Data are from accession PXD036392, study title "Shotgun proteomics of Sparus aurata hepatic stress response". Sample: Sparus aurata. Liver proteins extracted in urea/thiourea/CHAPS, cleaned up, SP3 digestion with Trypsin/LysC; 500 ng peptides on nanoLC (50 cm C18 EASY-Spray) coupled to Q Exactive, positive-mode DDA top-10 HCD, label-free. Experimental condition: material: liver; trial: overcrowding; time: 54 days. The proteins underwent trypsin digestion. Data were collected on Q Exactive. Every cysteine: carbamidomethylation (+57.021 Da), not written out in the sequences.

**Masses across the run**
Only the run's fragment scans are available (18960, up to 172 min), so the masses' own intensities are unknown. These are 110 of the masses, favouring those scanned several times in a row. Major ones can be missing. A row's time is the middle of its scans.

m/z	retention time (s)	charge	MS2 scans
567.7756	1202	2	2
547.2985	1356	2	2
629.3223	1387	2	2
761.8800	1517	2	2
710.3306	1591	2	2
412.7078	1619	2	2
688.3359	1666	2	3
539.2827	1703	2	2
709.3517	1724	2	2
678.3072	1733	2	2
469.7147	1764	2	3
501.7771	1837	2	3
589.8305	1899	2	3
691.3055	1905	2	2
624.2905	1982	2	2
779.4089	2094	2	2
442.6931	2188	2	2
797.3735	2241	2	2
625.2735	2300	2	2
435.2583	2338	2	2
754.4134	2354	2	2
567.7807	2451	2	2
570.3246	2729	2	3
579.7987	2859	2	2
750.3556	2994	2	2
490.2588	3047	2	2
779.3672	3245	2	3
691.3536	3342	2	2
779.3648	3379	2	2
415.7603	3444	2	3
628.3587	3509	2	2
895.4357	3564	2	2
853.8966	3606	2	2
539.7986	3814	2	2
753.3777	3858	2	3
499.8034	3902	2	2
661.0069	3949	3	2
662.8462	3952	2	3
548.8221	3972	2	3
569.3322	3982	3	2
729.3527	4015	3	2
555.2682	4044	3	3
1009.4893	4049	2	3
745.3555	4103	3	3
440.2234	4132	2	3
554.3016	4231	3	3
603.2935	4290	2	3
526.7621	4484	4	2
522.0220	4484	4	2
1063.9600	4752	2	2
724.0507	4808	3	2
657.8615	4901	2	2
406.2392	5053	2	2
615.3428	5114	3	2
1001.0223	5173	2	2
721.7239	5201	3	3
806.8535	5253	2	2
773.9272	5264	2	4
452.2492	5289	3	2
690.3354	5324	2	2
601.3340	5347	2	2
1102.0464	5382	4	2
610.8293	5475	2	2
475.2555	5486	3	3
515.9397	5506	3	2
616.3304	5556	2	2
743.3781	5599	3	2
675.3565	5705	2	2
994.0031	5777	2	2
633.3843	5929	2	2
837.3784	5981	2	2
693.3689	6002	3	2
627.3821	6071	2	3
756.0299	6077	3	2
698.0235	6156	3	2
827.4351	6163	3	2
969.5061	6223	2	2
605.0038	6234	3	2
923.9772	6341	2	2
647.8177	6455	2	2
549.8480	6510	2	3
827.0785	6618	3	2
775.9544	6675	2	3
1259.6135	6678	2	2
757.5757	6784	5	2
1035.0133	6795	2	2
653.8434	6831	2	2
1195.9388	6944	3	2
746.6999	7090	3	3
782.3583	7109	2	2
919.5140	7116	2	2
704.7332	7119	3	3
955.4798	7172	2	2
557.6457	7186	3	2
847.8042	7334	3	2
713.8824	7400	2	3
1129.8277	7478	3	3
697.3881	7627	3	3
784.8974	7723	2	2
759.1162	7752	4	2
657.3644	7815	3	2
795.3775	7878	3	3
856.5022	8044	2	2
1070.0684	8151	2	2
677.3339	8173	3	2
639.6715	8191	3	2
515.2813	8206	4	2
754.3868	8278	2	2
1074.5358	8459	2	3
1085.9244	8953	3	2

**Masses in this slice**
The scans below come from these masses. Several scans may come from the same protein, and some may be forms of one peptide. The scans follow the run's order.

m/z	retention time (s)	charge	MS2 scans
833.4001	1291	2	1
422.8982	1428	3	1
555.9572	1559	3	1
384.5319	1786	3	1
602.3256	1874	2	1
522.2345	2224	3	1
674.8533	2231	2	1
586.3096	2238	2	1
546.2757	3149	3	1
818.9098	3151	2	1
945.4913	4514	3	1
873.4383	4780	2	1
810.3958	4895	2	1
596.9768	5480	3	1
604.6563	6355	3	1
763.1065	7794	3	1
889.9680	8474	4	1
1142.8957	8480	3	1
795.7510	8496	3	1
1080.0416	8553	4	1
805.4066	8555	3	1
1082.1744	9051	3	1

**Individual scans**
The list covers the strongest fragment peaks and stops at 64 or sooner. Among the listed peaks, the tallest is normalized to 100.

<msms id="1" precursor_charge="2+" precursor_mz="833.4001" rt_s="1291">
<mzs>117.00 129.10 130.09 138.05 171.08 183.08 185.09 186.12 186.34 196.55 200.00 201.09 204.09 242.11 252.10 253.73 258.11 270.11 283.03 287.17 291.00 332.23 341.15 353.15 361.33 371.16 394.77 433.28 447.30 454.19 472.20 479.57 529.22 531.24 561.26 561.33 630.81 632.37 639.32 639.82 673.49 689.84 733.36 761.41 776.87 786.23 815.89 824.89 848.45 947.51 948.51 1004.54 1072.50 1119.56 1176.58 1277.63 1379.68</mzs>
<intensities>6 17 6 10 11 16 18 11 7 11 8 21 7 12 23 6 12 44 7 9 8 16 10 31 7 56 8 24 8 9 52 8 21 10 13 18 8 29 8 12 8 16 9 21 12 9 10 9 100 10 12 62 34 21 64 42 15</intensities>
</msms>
Ion assignments: no ion series assigned
Potential peptides: no peptide assigned

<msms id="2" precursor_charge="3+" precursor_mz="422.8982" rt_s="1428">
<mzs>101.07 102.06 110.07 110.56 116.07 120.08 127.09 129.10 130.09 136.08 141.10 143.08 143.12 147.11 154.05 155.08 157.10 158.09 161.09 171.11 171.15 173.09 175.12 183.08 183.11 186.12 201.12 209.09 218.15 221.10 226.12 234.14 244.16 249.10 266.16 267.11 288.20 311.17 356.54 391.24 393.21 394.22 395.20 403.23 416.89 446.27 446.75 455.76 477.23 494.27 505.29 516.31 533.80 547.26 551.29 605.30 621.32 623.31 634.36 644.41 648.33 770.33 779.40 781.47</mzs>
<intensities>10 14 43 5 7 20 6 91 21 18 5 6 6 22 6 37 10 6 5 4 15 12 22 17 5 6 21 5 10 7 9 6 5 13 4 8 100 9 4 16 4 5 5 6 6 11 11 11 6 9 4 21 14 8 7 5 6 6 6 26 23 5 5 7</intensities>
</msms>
Ion assignments: 102.06 -> a1 | 110.07 -> H immonium | 158.09 -> y1-NH3 | 173.09 -> a2 | 175.12 -> y1 | 183.08 -> b2-H2O | 288.20 -> y2 | 391.24 -> y6^2 | 395.20 -> internal EHK | 403.23 -> y3 | 416.89 -> precursor-H2O^3 | 446.75 -> y7-H2O^2 | 455.76 -> y7^2 | 494.27 -> internal VEHK | 505.29 -> y8^2 | 516.31 -> y4 | 533.80 -> y9^2 | 644.41 -> y5 | 781.47 -> y6
Potential peptides:
* EAGVEHKIDLR	almost certain

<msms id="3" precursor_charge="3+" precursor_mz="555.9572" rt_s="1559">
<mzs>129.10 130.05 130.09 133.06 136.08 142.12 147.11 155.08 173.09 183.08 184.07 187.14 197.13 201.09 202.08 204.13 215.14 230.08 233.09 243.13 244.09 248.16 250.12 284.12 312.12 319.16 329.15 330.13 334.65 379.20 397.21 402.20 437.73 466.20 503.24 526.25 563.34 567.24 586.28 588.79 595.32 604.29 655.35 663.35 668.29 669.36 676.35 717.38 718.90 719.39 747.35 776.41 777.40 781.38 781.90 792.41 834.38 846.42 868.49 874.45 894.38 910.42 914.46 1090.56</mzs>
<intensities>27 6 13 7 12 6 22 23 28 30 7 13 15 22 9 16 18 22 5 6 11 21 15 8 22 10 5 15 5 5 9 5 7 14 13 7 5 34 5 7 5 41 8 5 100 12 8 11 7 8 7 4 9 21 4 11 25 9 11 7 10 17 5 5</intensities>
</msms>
Ion assignments: 129.10 -> y1-H2O | 130.09 -> y1-NH3 | 147.11 -> y1 | 202.08 -> a2 | 230.08 -> b2 | 248.16 -> y2 | 312.12 -> b3-NH3 | 329.15 -> b3 | 437.73 -> y8^2 | 588.79 -> b11^2 | 655.35 -> b6 | 669.36 -> y12^2 | 676.35 -> y6 | 718.90 -> y13^2 | 719.39 -> y13^2 13C | 776.41 -> y14^2 | 777.40 -> y7 | 792.41 -> b7 | 874.45 -> y8
Potential peptides:
* NDVGLRHPTGELETK	almost certain
Probable second peptide in the scan: EAEITTM[+15.9949]DGK (2+), giving 201.09 -> b2 | 204.13 -> y2 | 319.16 -> y3 | 330.13 -> b3 | 466.20 -> y4 | 567.24 -> y5 | 668.29 -> y6 | 781.38 -> y7 | 910.42 -> y8

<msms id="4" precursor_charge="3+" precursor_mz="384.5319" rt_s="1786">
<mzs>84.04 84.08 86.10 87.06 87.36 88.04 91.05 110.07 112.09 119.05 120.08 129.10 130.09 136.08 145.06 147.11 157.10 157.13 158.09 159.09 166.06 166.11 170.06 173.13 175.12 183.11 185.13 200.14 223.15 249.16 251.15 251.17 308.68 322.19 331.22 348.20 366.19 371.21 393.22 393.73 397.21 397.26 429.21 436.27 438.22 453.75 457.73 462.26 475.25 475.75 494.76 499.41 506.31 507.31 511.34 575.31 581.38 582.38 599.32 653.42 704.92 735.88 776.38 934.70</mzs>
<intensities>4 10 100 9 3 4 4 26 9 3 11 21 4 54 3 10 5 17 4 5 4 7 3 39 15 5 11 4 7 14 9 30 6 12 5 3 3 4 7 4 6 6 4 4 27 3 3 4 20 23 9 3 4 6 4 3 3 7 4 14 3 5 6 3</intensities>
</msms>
Ion assignments: 86.10 -> L/I immonium | 88.04 -> D immonium | 112.09 -> R-NH3 immonium | 136.08 -> Y immonium | 145.06 -> internal GS | 158.09 -> y1-NH3 | 175.12 -> y1 | 249.16 -> a2 | 251.17 -> y4^2 | 308.68 -> y5^2 | 366.19 -> y6^2 | 371.21 -> y3-NH3 | 429.21 -> y8-H2O^2 | 438.22 -> y8^2 | 494.76 -> y9^2 | 599.32 -> y5-NH3
Potential peptides:
* YLGSDDLRGR	almost certain

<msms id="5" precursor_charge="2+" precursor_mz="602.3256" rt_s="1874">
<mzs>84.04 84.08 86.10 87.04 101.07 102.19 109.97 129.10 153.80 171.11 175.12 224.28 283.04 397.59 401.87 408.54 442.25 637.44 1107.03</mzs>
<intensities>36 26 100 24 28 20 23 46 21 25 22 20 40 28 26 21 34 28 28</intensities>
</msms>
Ion assignments: no ion series assigned
Potential peptides: unknown

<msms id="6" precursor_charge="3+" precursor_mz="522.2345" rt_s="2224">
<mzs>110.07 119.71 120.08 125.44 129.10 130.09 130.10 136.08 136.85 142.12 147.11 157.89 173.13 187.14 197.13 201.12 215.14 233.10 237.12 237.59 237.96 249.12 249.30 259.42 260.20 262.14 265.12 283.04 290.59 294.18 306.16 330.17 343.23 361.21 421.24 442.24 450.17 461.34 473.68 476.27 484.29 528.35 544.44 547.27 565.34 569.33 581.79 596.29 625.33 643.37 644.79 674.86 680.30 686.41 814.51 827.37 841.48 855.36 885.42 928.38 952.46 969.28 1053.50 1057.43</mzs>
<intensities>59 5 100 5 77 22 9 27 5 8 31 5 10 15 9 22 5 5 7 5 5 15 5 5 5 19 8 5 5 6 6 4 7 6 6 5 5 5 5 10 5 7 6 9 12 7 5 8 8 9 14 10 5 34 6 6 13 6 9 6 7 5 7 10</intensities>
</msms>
Ion assignments: 120.08 -> F immonium | 129.10 -> y1-H2O | 130.09 -> y1-NH3 | 136.08 -> Y immonium | 147.11 -> y1 | 249.12 -> a2 | 262.14 -> y2 | 361.21 -> y3 | 547.27 -> y5 | 644.79 -> y11^2 | 827.37 -> a7 | 855.36 -> b7
Potential peptides:
* FEGRDYSYGEVDK	almost certain

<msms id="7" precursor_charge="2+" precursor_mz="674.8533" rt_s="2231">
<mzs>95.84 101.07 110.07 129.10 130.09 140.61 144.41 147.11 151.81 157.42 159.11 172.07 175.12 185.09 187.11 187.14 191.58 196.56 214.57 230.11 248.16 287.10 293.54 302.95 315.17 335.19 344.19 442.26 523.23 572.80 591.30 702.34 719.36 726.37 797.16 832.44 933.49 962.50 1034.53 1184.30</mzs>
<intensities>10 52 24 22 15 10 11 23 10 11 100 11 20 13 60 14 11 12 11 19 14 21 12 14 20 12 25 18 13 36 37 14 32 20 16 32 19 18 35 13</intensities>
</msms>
Ion assignments: 101.07 -> Q immonium | 129.10 -> y1-H2O | 130.09 -> y1-NH3 | 147.11 -> y1 | 159.11 -> a2 | 187.11 -> b2 | 230.11 -> internal QT | 315.17 -> b3 | 572.80 -> y10-H2O^2 | 591.30 -> y5 | 719.36 -> y6 | 832.44 -> y7 | 933.49 -> y8 | 1034.53 -> y9
Potential peptides:
* SVQTTIQTDEVK	almost certain
Probable second peptide in the scan: GNDVHVYDISTK (2+), giving 172.07 -> b2 | 248.16 -> y2 | 287.10 -> b3 | 335.19 -> y3 | 523.23 -> b5 | 726.37 -> y6 | 962.50 -> y8

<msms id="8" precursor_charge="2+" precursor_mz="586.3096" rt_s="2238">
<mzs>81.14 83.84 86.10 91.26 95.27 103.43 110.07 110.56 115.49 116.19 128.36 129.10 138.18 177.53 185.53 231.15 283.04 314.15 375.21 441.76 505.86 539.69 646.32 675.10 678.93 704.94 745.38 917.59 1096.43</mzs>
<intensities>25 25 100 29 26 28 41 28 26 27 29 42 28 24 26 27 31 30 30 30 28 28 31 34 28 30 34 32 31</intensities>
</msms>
Ion assignments: 86.10 -> L/I immonium | 314.15 -> b3 | 646.32 -> y6 | 745.38 -> y7
Potential peptides:
* ANQLVEEAAAR	highly likely

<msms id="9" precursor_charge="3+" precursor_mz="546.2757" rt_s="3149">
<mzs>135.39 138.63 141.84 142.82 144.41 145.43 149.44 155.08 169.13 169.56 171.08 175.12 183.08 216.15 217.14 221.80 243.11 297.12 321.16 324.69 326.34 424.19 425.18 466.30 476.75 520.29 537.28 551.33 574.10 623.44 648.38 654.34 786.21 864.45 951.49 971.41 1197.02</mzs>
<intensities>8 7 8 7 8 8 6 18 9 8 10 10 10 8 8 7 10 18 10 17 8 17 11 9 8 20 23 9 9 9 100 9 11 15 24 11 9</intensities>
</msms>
Ion assignments: 183.08 -> b2-NH3 | 243.11 -> internal NQ | 297.12 -> b3-NH3 | 324.69 -> y5^2 | 424.19 -> b4-H2O | 425.18 -> b4-NH3 | 537.28 -> b5-H2O | 551.33 -> y4 | 648.38 -> y5 | 864.45 -> y7 | 951.49 -> y8
Potential peptides:
* QANQLMSTDPTRFK	highly likely

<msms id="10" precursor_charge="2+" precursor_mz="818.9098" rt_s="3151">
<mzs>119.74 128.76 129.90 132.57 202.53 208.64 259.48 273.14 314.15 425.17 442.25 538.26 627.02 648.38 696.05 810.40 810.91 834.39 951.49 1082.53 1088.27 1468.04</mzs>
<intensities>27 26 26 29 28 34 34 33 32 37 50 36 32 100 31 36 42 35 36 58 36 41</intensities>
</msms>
Ion assignments: 314.15 -> b3 | 425.17 -> b4-NH3 | 538.26 -> b5-NH3 | 648.38 -> y5 | 810.40 -> precursor-NH3^2 | 951.49 -> y8 | 1082.53 -> y9
Potential peptides:
* QANQLMSTDPTRFK	highly likely

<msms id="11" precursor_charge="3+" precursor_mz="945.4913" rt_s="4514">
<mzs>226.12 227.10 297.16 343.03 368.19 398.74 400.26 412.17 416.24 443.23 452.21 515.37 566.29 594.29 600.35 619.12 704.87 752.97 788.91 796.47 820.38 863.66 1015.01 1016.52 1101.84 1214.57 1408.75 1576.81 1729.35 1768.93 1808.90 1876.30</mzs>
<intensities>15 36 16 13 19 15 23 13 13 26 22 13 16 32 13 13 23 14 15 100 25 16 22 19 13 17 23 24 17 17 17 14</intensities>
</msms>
Ion assignments: 297.16 -> internal PQA | 368.19 -> internal PQAA | 398.74 -> y7^2 | 400.26 -> y3 | 452.21 -> internal PEPQ | 594.29 -> internal PEPQAA | 600.35 -> y5 | 704.87 -> y13^2 | 788.91 -> y15^2 | 796.47 -> y7 | 1015.01 -> y19^2 | 1408.75 -> y13 | 1576.81 -> y15
Potential peptides:
* IVPEPQAAPEPEPAPESDALPVAEPRK	about even

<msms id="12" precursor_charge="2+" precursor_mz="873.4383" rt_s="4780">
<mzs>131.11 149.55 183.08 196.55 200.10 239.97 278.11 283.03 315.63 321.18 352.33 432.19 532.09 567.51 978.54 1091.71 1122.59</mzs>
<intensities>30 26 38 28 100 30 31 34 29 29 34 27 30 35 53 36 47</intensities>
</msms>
Ion assignments: 183.08 -> b2-NH3 | 200.10 -> b2 | 978.54 -> y10 | 1122.59 -> y12
Potential peptides:
* AQYNFGSSSVSSGTLIK	about even

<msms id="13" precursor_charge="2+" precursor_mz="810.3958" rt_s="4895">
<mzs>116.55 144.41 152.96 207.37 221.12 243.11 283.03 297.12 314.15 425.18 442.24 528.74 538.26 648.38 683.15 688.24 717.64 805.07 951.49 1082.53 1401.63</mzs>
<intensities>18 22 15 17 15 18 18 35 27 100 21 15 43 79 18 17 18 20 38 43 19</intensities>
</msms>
Relative to scan 10, this peptide measures about 17.03 Da lighter. The peaks in common include scan 10's y5, y8 and y9. Moved by the same mass: that scan's b3 to 297.12.
Ion assignments: 243.11 -> internal NQ | 297.12 -> b3 | 314.15 -> internal ANQ | 425.18 -> b4 | 538.26 -> b5 | 648.38 -> y5 | 951.49 -> y8 | 1082.53 -> y9
Potential peptides:
* [-17.0265]-QANQLMSTDPTRFK	highly likely

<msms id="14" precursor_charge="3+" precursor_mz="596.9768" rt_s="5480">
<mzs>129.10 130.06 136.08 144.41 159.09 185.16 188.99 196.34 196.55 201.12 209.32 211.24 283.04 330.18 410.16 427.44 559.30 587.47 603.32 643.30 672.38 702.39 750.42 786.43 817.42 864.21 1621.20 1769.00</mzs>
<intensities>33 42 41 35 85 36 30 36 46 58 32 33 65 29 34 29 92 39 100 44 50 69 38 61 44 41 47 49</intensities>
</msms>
Ion assignments: 159.09 -> W immonium | 559.30 -> b5 | 603.32 -> y6 | 672.38 -> b6 | 702.39 -> y7 | 786.43 -> b7 | 817.42 -> y8
Potential peptides:
* RASLMLNWDVSNGVAR	highly likely

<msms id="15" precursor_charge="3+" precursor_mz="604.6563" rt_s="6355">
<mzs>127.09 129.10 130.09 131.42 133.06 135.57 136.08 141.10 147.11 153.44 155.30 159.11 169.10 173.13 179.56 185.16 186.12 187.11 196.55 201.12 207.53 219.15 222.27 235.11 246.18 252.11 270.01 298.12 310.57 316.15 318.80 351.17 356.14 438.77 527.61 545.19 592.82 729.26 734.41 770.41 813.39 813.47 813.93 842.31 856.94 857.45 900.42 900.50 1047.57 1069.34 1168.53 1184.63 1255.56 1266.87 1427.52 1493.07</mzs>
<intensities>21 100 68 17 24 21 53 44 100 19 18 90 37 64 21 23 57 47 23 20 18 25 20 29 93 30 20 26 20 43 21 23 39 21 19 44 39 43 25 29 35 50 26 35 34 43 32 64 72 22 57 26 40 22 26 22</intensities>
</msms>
Ion assignments: 129.10 -> y1-H2O | 130.09 -> y1-NH3 | 147.11 -> y1 | 159.11 -> a2 | 169.10 -> b2-H2O | 173.13 -> y3^2 | 187.11 -> b2 | 246.18 -> y2 | 316.15 -> internal SLD | 351.17 -> internal VNH | 356.14 -> internal PEE | 592.82 -> y10^2 | 813.47 -> y7 | 856.94 -> y15^2 | 857.45 -> y15^2 13C | 900.50 -> y8 | 1047.57 -> y9 | 1184.63 -> y10
Potential peptides:
* VSLDVNHFSPEELVVK	almost certain

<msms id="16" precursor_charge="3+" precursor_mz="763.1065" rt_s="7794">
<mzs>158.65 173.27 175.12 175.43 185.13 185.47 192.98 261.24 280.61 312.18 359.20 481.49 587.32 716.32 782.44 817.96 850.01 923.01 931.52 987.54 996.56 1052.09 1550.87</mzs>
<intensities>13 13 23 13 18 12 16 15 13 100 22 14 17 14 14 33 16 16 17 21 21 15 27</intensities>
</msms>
Ion assignments: 175.12 -> y1 | 185.13 -> b2 | 312.18 -> y2 | 782.44 -> y14^2 | 817.96 -> b16^2 | 923.01 -> y17-NH3^2 | 931.52 -> y17^2 | 1052.09 -> y19^2
Potential peptides:
* LALQNIASMVRPGGILIIDHR	highly likely

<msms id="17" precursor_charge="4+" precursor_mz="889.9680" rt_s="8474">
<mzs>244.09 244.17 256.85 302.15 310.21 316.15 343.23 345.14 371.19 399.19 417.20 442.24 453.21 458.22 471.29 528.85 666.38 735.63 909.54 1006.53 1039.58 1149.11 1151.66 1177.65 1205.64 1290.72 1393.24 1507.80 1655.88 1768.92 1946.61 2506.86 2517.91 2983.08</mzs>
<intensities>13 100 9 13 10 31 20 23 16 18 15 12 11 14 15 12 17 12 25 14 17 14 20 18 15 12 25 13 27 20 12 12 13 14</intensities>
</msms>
Ion assignments: 244.09 -> internal QD | 244.17 -> y2 | 316.15 -> b3 | 343.23 -> y3 | 345.14 -> internal TQD | 399.19 -> b4-H2O | 417.20 -> b4 | 458.22 -> internal DLTQ | 471.29 -> y4 | 1006.53 -> y17^2 | 1149.11 -> y19^2 | 1177.65 -> y10 | 1205.64 -> y20^2 | 1290.72 -> y11 | 1655.88 -> y14
Potential peptides:
* SDLTQDISTSVLWVNNKPHMITLDYTIQVPK	highly likely

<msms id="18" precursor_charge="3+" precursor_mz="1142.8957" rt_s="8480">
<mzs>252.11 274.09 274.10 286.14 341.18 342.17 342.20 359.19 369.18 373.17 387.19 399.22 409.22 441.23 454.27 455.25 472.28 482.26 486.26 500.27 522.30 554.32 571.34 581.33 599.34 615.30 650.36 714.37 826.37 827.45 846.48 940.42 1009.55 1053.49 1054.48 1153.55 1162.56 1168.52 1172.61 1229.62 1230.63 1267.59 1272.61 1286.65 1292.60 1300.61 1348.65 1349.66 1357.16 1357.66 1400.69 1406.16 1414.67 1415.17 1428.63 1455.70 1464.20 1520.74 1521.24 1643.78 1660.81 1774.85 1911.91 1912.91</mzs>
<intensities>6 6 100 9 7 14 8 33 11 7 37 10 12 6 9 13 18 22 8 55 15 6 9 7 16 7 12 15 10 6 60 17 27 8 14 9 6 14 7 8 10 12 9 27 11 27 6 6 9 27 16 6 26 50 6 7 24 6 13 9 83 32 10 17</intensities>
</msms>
Ion assignments: 252.11 -> internal HN | 274.10 -> b3 | 286.14 -> internal GDL | 342.20 -> internal DLL | 359.19 -> a4 | 369.18 -> b4-H2O | 373.17 -> internal DLGS | 387.19 -> b4 | 399.22 -> internal GDLL | 409.22 -> y3 | 472.28 -> a5 | 482.26 -> b5-H2O | 500.27 -> b5 | 522.30 -> y4 | 571.34 -> a6 | 581.33 -> b6-H2O | 599.34 -> b6 | 650.36 -> y5 | 714.37 -> b7 | 827.45 -> b8 | 846.48 -> y7 | 1009.55 -> y8 | 1162.56 -> y20-NH3^2 | 1172.61 -> y9 | 1229.62 -> y10 | 1230.63 -> y10 13C | 1286.65 -> y11 | 1300.61 -> y23^2 | 1348.65 -> y24-NH3^2 | 1357.16 -> y24^2 | 1357.66 -> y24^2 13C | 1400.69 -> y12 | 1406.16 -> y25-NH3^2 | 1414.67 -> y25^2 | 1415.17 -> y25^2 13C | 1455.70 -> y26-NH3^2 | 1464.20 -> y26^2 | 1520.74 -> y27^2 | 1521.24 -> y27^2 13C | 1643.78 -> y14-NH3 | 1660.81 -> y14 | 1774.85 -> y15 | 1911.91 -> y16 | 1912.91 -> y16 13C
Potential peptides:
* TGDLLVDLGSDQTSLHNPYNGGYYPVQLSFR	almost certain

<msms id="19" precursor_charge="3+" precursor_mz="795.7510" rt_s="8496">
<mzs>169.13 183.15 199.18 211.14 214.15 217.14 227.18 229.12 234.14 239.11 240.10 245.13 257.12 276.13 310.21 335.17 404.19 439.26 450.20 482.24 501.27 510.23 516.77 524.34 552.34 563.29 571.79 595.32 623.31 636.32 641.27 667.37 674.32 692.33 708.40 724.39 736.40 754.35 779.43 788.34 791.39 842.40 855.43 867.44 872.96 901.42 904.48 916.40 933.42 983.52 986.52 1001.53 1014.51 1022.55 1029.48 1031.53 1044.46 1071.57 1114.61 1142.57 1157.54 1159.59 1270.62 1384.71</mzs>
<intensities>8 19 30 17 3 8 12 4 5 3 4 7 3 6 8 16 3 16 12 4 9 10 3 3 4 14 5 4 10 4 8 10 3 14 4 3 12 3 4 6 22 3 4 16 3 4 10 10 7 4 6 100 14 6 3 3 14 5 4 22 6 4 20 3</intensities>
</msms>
Ion assignments: 183.15 -> internal IP-CO | 199.18 -> a2 | 211.14 -> internal IP | 217.14 -> internal LM-CO | 227.18 -> b2 | 229.12 -> internal VE | 245.13 -> internal LM | 257.12 -> internal QQ | 276.13 -> internal FQ | 310.21 -> internal PLV | 335.17 -> y3 | 404.19 -> internal FQQ | 439.26 -> internal PLVE | 450.20 -> y4 | 501.27 -> y9^2 | 552.34 -> internal PLVEI | 563.29 -> y5 | 571.79 -> b10^2 | 595.32 -> a6 | 623.31 -> b6 | 667.37 -> internal PLVEID | 674.32 -> y6-H2O | 692.33 -> y6 | 708.40 -> a7 | 736.40 -> b7 | 791.39 -> y7 | 867.44 -> b8 | 872.96 -> y15-NH3^2 | 904.48 -> y8 | 983.52 -> y9-H2O | 986.52 -> a9 | 1001.53 -> y9 | 1014.51 -> b9 | 1114.61 -> y10 | 1142.57 -> b10 | 1270.62 -> b11
Potential peptides:
* LLSDGHLMFQQIPLVEIDGMK with an M+1 precursor	highly likely

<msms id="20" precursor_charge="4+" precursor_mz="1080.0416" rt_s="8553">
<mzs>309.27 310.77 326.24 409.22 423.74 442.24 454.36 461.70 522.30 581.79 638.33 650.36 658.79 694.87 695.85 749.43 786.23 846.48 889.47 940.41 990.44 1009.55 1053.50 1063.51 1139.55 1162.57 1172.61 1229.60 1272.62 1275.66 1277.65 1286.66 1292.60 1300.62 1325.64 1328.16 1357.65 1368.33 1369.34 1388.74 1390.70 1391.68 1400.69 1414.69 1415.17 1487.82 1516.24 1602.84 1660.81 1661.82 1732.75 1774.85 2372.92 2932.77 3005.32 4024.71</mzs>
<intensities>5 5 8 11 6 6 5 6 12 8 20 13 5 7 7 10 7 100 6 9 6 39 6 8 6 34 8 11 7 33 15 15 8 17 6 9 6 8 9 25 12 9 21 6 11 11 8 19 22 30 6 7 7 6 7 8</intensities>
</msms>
Ion assignments: 326.24 -> b3 | 409.22 -> y3 | 423.74 -> y7^2 | 522.30 -> y4 | 581.79 -> b10^2 | 638.33 -> b11^2 | 650.36 -> y5 | 694.87 -> b12^2 | 749.43 -> y6 | 846.48 -> y7 | 889.47 -> b7 | 1009.55 -> y8 | 1162.57 -> b10 | 1172.61 -> y9 | 1275.66 -> b11 | 1286.66 -> y11 | 1300.62 -> y23^2 | 1328.16 -> b24^2 | 1368.33 -> y36^3 | 1388.74 -> b12 | 1400.69 -> y12 | 1487.82 -> b13 | 1602.84 -> b14 | 1660.81 -> y14 | 1661.82 -> y14 13C | 1774.85 -> y15
Potential peptides:
* LVLEYDRTGDLLVDLGSDQTSLHNPYNGGYYPVQLSFR with an M+2 precursor	almost certain

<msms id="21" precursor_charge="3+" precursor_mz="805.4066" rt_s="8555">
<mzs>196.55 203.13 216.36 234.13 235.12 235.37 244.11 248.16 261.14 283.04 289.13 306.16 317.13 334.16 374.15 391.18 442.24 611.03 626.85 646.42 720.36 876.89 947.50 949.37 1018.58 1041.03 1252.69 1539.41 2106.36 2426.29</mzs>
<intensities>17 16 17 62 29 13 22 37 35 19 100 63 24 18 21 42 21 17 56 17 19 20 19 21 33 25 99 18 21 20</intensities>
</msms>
Ion assignments: 235.12 -> internal PH | 248.16 -> y2 | 306.16 -> a2 | 334.16 -> b2 | 391.18 -> b3 | 626.85 -> y12^2 | 646.42 -> y6 | 1018.58 -> y10 | 1041.03 -> y20^2 | 1252.69 -> y12
Potential peptides:
* WFGMLSDEPVPHADSVLTALTK	highly likely

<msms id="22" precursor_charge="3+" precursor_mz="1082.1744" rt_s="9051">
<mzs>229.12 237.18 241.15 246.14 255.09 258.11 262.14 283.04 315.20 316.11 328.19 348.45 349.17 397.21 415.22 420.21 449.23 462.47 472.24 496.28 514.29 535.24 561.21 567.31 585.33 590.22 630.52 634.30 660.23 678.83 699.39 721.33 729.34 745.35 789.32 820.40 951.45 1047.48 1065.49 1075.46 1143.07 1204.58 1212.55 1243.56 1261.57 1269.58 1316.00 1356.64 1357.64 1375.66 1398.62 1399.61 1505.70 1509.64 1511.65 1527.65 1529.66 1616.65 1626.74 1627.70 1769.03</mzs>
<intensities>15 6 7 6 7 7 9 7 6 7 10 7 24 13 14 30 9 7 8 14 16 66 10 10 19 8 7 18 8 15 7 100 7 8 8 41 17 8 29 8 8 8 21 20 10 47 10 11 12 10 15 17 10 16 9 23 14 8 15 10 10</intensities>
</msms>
Ion assignments: 229.12 -> internal LD | 262.14 -> y2 | 316.11 -> internal EEG | 328.19 -> internal VLD | 349.17 -> y3 | 397.21 -> b4-H2O | 415.22 -> b4 | 420.21 -> y4 | 496.28 -> b5-H2O | 514.29 -> b5 | 535.24 -> y5 | 567.31 -> b6-H2O | 585.33 -> b6 | 634.30 -> y6 | 721.33 -> y7 | 745.35 -> b7 | 820.40 -> y8 | 951.45 -> y9 | 1047.48 -> y10-H2O | 1065.49 -> y10 | 1212.55 -> y11 | 1243.56 -> b13-H2O | 1261.57 -> b13 | 1269.58 -> y12 | 1356.64 -> b14-H2O | 1357.64 -> b14-H2O 13C | 1398.62 -> y13 | 1505.70 -> b15 | 1509.64 -> y14-H2O | 1527.65 -> y14 | 1626.74 -> y15
Potential peptides:
* SVLDVACGTGVDSIMLVEEGFNMVSVDASDK	almost certain

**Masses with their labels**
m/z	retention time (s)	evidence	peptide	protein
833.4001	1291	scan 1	unlabelled	-
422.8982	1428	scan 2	EAGVEHKIDLR	COMTD1
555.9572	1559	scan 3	NDVGLRHPTGELETK	AASS
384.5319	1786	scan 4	YLGSDDLRGR	UROC1
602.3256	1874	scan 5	unlabelled	-
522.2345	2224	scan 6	FEGRDYSYGEVDK	long-chain-fatty-acid--CoA ligase (A0A671VW23)
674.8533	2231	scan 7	SVQTTIQTDEVK	ERLIN2
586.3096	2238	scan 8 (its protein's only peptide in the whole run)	ANQLVEEAAAR	FLVCR2 (rests on one peptide)
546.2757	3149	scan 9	QANQLMSTDPTRFK	UROC1
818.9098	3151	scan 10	QANQLMSTDPTRFK	UROC1
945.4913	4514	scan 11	IVPEPQAAPEPEPAPESDALPVAEPRK (uncertain)	rtn4a, if the peptide is right
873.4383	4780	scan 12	AQYNFGSSSVSSGTLIK (uncertain)	Desmoglein 2 (A0A671Y448), if the peptide is right
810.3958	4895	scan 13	[-17.0265]-QANQLMSTDPTRFK	UROC1
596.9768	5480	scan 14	RASLMLNWDVSNGVAR	UROC1
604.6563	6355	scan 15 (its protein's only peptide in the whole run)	VSLDVNHFSPEELVVK	HSPB1 (rests on one peptide)
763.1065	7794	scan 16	LALQNIASMVRPGGILIIDHR	GNMT
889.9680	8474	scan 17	SDLTQDISTSVLWVNNKPHMITLDYTIQVPK	GNMT
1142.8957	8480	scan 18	TGDLLVDLGSDQTSLHNPYNGGYYPVQLSFR	UROC1
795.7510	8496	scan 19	LLSDGHLMFQQIPLVEIDGMK with an M+1 precursor	Glutathione S-transferase (A0A671YM61)
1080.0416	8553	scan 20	LVLEYDRTGDLLVDLGSDQTSLHNPYNGGYYPVQLSFR with an M+2 precursor	UROC1
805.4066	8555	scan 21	WFGMLSDEPVPHADSVLTALTK	AASS
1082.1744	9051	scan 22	SVLDVACGTGVDSIMLVEEGFNMVSVDASDK	GNMT

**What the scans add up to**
- Scans 3 and 21: 2 peptides of Alpha-aminoadipic semialdehyde synthase, mitochondrial (AASS, A0A671V066). These scans cover residues 803-824 and 844-858 of its 930 residues.
- Scans 4, 9, 10, 13, 14, 18 and 20: 5 peptides of Urocanate hydratase (UROC1, A0A671VXR9). These scans cover residues 233-242, 341-392 and 633-648 of its 691 residues.
- Scans 16, 17 and 22: 3 peptides of Glycine N-methyltransferase (GNMT, A0A671WPK4). These scans cover residues 61-91, 158-178 and 199-229 of its 295 residues.